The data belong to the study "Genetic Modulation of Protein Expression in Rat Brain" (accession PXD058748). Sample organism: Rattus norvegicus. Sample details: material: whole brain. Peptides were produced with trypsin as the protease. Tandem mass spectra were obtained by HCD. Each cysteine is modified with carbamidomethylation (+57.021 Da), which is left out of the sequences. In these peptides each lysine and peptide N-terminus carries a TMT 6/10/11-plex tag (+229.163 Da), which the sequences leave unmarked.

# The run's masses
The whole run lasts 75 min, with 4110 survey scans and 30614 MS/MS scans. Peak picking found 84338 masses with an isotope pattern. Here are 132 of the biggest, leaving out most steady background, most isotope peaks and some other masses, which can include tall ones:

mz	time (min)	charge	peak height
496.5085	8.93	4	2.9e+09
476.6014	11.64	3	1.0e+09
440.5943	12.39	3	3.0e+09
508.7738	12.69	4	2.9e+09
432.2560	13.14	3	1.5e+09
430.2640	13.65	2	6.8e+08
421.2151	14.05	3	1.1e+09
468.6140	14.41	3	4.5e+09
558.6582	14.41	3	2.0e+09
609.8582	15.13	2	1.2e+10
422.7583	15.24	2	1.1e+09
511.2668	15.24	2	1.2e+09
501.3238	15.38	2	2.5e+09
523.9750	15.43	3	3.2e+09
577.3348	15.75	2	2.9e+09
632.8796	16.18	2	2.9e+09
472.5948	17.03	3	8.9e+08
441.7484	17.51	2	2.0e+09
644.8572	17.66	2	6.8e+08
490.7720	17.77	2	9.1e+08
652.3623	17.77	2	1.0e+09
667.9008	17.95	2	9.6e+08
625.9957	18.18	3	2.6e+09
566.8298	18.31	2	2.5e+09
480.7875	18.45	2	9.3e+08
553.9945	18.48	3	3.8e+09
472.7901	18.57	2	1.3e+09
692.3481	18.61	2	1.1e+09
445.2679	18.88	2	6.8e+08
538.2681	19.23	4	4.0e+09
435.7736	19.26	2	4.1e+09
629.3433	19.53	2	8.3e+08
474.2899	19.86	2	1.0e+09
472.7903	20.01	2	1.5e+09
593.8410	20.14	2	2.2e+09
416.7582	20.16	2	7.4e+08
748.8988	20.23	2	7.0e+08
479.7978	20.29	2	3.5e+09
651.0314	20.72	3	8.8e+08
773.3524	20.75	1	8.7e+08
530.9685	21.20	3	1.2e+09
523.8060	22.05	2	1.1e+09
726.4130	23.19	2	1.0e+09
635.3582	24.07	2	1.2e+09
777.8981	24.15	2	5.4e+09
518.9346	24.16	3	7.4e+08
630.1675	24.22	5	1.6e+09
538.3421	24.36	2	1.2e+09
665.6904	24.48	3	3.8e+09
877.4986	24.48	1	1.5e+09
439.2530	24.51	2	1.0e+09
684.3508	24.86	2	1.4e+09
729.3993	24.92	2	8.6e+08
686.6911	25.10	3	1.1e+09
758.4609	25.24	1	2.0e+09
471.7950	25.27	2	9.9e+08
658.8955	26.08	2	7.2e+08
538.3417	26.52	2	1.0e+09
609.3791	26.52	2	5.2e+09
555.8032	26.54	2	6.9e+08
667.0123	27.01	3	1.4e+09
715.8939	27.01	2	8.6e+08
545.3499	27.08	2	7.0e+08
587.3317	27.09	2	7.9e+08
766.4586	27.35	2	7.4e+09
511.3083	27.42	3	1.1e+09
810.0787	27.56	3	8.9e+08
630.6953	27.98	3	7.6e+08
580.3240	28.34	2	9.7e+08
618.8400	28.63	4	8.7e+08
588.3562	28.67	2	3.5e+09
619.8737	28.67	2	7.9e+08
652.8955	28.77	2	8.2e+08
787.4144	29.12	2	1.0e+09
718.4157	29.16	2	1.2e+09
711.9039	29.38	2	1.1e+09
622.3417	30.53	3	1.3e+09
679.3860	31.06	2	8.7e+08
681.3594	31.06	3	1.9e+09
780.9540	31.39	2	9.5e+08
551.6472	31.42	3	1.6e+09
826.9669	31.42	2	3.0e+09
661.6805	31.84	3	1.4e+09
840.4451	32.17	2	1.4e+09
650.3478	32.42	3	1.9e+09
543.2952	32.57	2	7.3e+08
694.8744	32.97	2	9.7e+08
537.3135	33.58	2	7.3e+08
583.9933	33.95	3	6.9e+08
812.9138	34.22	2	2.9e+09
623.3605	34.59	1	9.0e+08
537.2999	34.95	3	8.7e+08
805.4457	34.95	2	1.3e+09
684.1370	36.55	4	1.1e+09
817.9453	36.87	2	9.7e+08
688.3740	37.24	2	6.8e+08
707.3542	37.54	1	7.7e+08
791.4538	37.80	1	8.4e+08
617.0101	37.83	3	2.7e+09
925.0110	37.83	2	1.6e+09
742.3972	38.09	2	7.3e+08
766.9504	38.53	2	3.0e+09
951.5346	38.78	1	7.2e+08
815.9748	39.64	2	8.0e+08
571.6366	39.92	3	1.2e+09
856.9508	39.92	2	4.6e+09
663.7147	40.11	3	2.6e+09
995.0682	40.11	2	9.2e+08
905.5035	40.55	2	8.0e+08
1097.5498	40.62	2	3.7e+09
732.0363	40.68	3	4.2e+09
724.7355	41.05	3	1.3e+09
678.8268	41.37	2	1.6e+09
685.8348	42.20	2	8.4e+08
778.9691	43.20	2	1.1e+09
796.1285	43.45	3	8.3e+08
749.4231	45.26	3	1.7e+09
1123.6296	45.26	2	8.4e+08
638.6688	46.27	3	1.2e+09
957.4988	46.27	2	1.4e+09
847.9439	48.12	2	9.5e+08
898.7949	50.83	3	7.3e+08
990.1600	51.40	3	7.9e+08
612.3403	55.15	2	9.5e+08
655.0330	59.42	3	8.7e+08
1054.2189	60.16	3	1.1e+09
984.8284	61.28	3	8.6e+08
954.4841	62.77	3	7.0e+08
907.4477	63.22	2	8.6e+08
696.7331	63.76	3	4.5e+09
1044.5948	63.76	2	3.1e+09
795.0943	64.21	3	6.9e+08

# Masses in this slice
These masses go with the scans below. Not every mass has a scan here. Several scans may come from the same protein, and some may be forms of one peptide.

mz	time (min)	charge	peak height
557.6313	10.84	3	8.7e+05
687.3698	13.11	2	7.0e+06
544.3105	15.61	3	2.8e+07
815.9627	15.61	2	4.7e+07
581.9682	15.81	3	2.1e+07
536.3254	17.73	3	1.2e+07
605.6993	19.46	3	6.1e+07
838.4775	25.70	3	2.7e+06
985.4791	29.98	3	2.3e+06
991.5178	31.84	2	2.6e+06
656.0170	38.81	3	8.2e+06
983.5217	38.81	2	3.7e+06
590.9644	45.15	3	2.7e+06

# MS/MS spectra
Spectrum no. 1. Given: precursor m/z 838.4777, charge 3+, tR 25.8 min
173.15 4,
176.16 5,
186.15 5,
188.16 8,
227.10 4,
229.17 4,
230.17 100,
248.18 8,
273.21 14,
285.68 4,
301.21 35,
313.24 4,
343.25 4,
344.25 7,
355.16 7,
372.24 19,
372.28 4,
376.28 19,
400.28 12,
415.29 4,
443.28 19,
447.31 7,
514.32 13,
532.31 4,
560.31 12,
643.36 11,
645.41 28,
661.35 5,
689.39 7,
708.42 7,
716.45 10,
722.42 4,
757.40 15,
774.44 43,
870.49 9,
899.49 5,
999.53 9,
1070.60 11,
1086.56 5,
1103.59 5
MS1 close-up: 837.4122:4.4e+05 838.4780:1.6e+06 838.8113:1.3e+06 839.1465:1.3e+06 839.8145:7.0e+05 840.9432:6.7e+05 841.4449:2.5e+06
ID: AAAAENLESKPEQAPTAK (confidence 99%)
Source protein: Protein piccolo (Pclo, Q9JKS6)
Ions assigned: 230.17 is tag ion | 301.21 is b1 | 645.41 is y4 | 443.28 is b3 | 372.24 is b2 | 376.28 is y1 | 757.40 is b6 | 273.21 is a1 | 514.32 is b4 | 643.36 is b5 | 1070.60 is y8 | 716.45 is y5 | 999.53 is b8 | 870.49 is b7 | 447.31 is y2 | 355.16 is internal PEQ | 344.25 is a2 | 899.49 is b13^2 | 1086.56 is b9 | 227.10 is internal PE | 722.42 is b10^2 | 415.29 is a3

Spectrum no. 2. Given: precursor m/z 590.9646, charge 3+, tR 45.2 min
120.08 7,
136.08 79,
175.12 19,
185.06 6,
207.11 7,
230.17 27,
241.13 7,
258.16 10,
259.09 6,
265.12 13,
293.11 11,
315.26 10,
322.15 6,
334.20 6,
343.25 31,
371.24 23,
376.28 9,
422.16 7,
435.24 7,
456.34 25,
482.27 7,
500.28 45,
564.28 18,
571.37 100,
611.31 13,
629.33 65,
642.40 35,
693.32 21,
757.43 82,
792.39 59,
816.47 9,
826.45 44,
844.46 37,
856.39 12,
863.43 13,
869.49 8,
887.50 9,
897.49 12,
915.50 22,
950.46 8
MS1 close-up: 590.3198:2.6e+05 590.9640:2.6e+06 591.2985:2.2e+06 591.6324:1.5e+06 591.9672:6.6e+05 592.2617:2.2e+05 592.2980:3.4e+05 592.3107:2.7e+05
ID: LLDADSAYEELM(+15.99)R (confidence 99%)
Source protein: Protein piccolo (Pclo, Q9JKS6)
Ions assigned: 571.37 is b3 | 757.43 is b5 | 136.08 is imm. Y | 629.33 is y5-CH4SO | 792.39 is y6-CH4SO | 500.28 is y4-CH4SO | 826.45 is b6-H2O | 844.46 is b6 | 642.40 is b4 | 343.25 is b1 | 230.17 is tag ion | 456.34 is b2 | 371.24 is y3-CH4SO | 915.50 is b7 | 693.32 is y5 | 175.12 is y1 | 564.28 is y4 | 863.43 is y7-CH4SO | 265.12 is internal YE-CO | 897.49 is b7-H2O | 856.39 is y6 | 293.11 is internal YE | 258.16 is y2-CH4SO | 315.26 is a1 | 887.50 is a7 | 816.47 is a6 | 950.46 is y8-CH4SO | 422.16 is internal YEE | 435.24 is y3 | 322.15 is y2 | 259.09 is internal EE

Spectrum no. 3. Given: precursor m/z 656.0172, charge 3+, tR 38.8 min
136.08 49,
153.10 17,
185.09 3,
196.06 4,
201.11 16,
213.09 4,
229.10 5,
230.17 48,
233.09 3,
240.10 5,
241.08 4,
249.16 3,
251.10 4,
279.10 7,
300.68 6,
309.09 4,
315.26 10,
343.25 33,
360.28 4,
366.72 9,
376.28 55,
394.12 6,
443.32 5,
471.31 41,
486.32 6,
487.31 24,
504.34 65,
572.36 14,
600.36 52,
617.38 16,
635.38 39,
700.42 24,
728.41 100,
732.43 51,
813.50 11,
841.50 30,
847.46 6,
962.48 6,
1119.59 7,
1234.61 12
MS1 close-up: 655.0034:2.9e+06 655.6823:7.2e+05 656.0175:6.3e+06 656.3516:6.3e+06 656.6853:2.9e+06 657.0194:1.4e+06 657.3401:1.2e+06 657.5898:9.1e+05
ID: LQEQIYDDPMQK (confidence 99%)
Source protein: Protein piccolo (Pclo, Q9JKS6)
Ions assigned: 728.41 is b4 | 504.34 is y2 | 376.28 is y1 | 600.36 is b3 | 732.43 is y4 | 136.08 is imm. Y | 230.17 is tag ion | 471.31 is b2 | 635.38 is y3 | 343.25 is b1 | 841.50 is b5 | 700.42 is a4 | 487.31 is y2-NH3 | 201.11 is internal PM-CO | 572.36 is a3 | 1234.61 is b8 | 813.50 is a5 | 315.26 is a1 | 366.72 is y4^2 | 1119.59 is b7 | 279.10 is internal YD | 486.32 is y2-H2O | 394.12 is internal YDD | 847.46 is y5 | 962.48 is y6 | 229.10 is internal PM | 443.32 is a2 | 251.10 is internal YD-CO | 213.09 is internal DP | 185.09 is internal DP-CO

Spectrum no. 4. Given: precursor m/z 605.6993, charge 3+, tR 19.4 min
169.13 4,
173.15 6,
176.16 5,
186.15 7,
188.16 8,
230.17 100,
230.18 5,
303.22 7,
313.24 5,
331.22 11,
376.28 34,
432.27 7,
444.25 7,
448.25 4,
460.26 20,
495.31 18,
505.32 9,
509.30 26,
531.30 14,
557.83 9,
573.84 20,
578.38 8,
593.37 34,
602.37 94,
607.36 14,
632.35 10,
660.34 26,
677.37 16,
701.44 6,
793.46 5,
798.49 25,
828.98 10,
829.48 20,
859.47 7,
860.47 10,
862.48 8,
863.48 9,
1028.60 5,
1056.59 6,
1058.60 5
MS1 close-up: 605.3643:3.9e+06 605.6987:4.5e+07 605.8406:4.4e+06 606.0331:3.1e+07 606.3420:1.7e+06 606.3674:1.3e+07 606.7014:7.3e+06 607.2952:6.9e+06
ID: TEAEKPVPEK (confidence 99%)
Source protein: Protein piccolo (Pclo, Q9JKS6)
Ions assigned: 230.17 is tag ion | 602.37 is y3 | 376.28 is y1 | 509.30 is b5^2 | 660.34 is b4 | 798.49 is y5 | 460.26 is b2 | 607.36 is b7^2 | 531.30 is b3 | 331.22 is b1 | 632.35 is a4 | 557.83 is b6^2 | 505.32 is y2 | 578.38 is y6^2 | 432.27 is a2 | 303.22 is a1 | 701.44 is y4

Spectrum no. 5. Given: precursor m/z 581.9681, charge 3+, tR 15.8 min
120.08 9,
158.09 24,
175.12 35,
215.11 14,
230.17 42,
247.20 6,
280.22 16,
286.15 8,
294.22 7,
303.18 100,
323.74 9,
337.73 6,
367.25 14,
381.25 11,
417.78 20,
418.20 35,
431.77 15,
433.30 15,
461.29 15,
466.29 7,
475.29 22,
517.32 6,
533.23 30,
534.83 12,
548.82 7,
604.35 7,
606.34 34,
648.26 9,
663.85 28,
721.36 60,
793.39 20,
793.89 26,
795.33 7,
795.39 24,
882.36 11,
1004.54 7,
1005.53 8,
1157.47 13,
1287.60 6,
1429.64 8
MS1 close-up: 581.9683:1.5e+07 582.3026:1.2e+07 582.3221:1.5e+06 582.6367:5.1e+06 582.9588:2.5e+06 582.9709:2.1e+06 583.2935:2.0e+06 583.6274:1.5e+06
ID: KSSTSFDDDAGR (confidence 99%)
Source protein: Protein piccolo (Pclo, Q9JKS6)
Ions assigned: 303.18 is y3 | 721.36 is b9^2 | 230.17 is tag ion | 418.20 is y4 | 175.12 is y1 | 606.34 is b7^2 | 533.23 is y5 | 663.85 is b8^2 | 158.09 is y1-NH3 | 475.29 is b5^2 | 431.77 is b4^2 | 215.11 is y2-NH3 | 1157.47 is y11 | 381.25 is b3^2 | 882.36 is y8 | 120.08 is imm. F | 648.26 is y6 | 286.15 is y3-NH3 | 466.29 is b5-H2O^2 | 548.82 is b6^2 | 795.33 is y7 | 294.22 is b1^2 | 337.73 is b2^2

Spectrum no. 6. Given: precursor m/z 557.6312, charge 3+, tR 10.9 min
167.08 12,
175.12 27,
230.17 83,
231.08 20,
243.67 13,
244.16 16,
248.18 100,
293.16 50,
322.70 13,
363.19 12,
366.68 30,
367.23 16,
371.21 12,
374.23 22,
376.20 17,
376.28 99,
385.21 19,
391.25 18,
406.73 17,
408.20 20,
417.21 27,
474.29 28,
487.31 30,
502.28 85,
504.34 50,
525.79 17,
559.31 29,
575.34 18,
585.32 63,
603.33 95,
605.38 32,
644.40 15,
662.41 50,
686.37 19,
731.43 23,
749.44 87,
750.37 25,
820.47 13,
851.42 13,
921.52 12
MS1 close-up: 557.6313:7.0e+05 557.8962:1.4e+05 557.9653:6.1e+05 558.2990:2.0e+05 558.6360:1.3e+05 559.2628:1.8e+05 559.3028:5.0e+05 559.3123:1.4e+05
ID: GSQTM(+15.99)TASGTQK (confidence 99%)
Source protein: Protein piccolo (Pclo, Q9JKS6)
Ions assigned: 376.28 is y1 | 603.33 is b4 | 749.44 is y5 | 502.28 is b3 | 230.17 is tag ion | 585.32 is b4-H2O | 662.41 is y4 | 504.34 is y2 | 605.38 is y3 | 487.31 is y2-NH3 | 474.29 is a3 | 750.37 is b5 | 731.43 is y5-H2O | 374.23 is b2 | 686.37 is b5-CH4SO | 575.34 is a4 | 244.16 is y2-NH3^2 | 644.40 is y4-H2O | 820.47 is y6 | 322.70 is y4-H2O^2 | 851.42 is b6 | 921.52 is y7

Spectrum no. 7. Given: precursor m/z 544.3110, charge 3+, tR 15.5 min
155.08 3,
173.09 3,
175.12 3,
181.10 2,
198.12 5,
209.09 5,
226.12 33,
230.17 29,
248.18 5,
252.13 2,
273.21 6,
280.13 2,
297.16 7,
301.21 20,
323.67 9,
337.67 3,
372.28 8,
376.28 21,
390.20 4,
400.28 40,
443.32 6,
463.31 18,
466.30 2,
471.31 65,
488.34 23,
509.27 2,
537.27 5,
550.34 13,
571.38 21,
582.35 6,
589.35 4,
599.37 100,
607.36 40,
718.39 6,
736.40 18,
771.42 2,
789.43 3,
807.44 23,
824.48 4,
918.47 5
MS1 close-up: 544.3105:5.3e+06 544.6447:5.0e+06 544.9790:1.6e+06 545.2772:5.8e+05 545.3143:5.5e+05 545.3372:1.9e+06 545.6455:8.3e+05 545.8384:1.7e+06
ID: AVAQPQAEGSSK (confidence 99%)
Source protein: Protein piccolo (Pclo, Q9JKS6)
Ions assigned: 599.37 is b4 | 471.31 is b3 | 607.36 is y4 | 400.28 is b2 | 226.12 is internal QP | 230.17 is tag ion | 807.44 is y6 | 376.28 is y1 | 571.38 is a4 | 301.21 is b1 | 463.31 is y2 | 736.40 is y5 | 550.34 is y3 | 372.28 is a2 | 297.16 is internal AQP | 273.21 is a1 | 718.39 is y5-H2O | 582.35 is b4-NH3 | 443.32 is a3 | 918.47 is y7-NH3 | 198.12 is internal QP-CO | 589.35 is y4-H2O | 824.48 is b6 | 789.43 is y6-H2O

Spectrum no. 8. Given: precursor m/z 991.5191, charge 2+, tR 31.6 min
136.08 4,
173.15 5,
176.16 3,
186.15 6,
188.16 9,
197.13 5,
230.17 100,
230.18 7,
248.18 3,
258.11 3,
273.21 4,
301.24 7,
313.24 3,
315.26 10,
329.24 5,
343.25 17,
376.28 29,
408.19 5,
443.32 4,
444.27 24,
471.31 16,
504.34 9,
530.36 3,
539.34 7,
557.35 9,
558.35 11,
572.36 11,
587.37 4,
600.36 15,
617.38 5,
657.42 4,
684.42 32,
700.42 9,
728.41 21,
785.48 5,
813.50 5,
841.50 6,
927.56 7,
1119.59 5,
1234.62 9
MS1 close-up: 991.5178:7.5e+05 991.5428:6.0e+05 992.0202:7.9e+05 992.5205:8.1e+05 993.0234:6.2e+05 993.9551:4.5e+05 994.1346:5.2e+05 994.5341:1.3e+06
Against scan 3, the neutral mass is about 15.99 Da heavier. Recurring here: that scan's b2, b3, b4, b5, b7, b8, y1 and y2.
ID: LQEQIYDDPM(+15.99)QK (confidence 99%)
Source protein: Protein piccolo (Pclo, Q9JKS6)
Ions assigned: 230.17 is tag ion | 684.42 is y4-CH4SO | 376.28 is y1 | 728.41 is b4 | 343.25 is b1 | 471.31 is b2 | 600.36 is b3 | 572.36 is a3 | 315.26 is a1 | 1234.62 is b8 | 700.42 is a4 | 504.34 is y2 | 841.50 is b5 | 1119.59 is b7 | 813.50 is a5 | 587.37 is y3-CH4SO | 443.32 is a2 | 136.08 is imm. Y

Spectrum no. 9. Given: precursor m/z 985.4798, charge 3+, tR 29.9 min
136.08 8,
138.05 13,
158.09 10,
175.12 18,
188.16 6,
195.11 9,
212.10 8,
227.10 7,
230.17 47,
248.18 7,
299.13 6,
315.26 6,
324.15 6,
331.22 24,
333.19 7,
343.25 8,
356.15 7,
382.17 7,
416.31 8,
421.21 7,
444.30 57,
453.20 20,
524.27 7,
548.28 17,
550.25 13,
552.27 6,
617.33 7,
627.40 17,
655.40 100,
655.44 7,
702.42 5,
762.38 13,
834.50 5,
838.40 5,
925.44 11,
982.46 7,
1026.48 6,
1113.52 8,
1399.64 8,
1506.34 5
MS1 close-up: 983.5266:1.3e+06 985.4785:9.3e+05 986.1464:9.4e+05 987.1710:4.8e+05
ID: TLPNPPPEEVSTGTQSTYSTM(+15.99)GTASR (confidence 60%)
Source protein: Protein piccolo (Pclo, Q9JKS6), if the peptide is right
Ions assigned: 655.40 is b4 | 444.30 is b2 | 230.17 is tag ion | 331.22 is b1 | 453.20 is internal PPEE | 175.12 is y1 | 627.40 is a4 | 550.25 is internal PPPEE | 762.38 is y8-CH4SO | 925.44 is y9-CH4SO | 158.09 is y1-NH3 | 195.11 is internal PP | 1399.64 is y14-CH4SO | 1113.52 is y11-CH4SO | 416.31 is a2 | 212.10 is internal PN | 136.08 is imm. Y | 421.21 is internal PPPE | 356.15 is internal PEE | 333.19 is y3 | 227.10 is internal PE | 552.27 is internal PPEEV | 324.15 is internal PPE | 1026.48 is y10-CH4SO

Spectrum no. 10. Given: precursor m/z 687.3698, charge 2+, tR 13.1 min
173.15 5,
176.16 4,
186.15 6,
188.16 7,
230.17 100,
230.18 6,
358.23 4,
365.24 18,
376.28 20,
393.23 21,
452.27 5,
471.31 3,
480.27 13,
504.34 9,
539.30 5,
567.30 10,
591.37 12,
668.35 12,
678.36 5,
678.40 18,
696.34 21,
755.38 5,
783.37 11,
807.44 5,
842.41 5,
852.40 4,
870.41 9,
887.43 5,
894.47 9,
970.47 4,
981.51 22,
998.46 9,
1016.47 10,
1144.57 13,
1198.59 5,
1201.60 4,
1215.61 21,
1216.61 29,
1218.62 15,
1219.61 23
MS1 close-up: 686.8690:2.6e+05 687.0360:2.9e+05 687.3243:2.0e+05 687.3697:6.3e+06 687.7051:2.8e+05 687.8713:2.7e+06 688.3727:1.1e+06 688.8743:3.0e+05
ID: YSSESSQK (confidence 99%)
Source protein: Protein piccolo (Pclo, Q9JKS6)
Ions assigned: 230.17 is tag ion | 981.51 is y7 | 393.23 is b1 | 696.34 is b4 | 376.28 is y1 | 365.24 is a1 | 678.40 is y4 | 480.27 is b2 | 591.37 is y3 | 668.35 is a4 | 783.37 is b5 | 567.30 is b3 | 504.34 is y2 | 870.41 is b6 | 894.47 is y6 | 998.46 is b7 | 539.30 is a3 | 842.41 is a6 | 452.27 is a2 | 678.36 is prec-H2O^2 | 807.44 is y5 | 755.38 is a5 | 970.47 is a7 | 852.40 is b6-H2O

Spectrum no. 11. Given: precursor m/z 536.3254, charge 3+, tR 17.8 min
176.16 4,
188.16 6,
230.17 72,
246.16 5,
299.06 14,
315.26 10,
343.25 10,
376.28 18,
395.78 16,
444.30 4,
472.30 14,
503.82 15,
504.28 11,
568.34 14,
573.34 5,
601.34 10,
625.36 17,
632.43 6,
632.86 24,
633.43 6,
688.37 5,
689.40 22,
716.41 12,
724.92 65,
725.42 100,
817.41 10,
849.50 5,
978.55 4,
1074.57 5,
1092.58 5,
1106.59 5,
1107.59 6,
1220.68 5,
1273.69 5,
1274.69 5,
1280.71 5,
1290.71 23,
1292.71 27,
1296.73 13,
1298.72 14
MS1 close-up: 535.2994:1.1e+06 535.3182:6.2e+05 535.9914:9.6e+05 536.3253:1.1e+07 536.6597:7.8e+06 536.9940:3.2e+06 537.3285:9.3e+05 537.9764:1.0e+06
ID: LEESEGKK (confidence 98%)
Source protein: Protein piccolo (Pclo, Q9JKS6)
Ions assigned: 230.17 is tag ion | 632.86 is y7^2 | 376.28 is y1 | 395.78 is y3^2 | 503.82 is y5^2 | 472.30 is b2 | 568.34 is y6^2 | 343.25 is b1 | 315.26 is a1 | 601.34 is b3 | 817.41 is b5 | 573.34 is a3 | 688.37 is b4 | 444.30 is a2

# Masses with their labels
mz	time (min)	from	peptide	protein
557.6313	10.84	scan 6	GSQTM(+15.99)TASGTQK	Pclo
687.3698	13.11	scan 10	YSSESSQK	Pclo
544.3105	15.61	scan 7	AVAQPQAEGSSK	Pclo
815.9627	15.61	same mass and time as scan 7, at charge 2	AVAQPQAEGSSK	Pclo
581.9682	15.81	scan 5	KSSTSFDDDAGR	Pclo
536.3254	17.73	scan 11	LEESEGKK	Pclo
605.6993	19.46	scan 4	TEAEKPVPEK	Pclo
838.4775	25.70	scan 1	AAAAENLESKPEQAPTAK	Pclo
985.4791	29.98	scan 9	TLPNPPPEEVSTGTQSTYSTM(+15.99)GTASR (uncertain)	Pclo, if the peptide is right
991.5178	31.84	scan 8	LQEQIYDDPM(+15.99)QK	Pclo
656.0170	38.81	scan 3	LQEQIYDDPMQK	Pclo
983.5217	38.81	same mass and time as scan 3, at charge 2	LQEQIYDDPMQK	Pclo
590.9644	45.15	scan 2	LLDADSAYEELM(+15.99)R	Pclo

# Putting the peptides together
- Scans 1, 2, 3, 4, 5, 6, 7, 8, 10 and 11: 9 peptides of Protein piccolo (Pclo, Q9JKS6). These scans cover residues 953-970, 1116-1125, 1143-1150, 1265-1276, 1561-1572, 1627-1634, 1942-1953, 2005-2017 and 3653-3664 of its 5085 residues. Scan 9 may belong here too.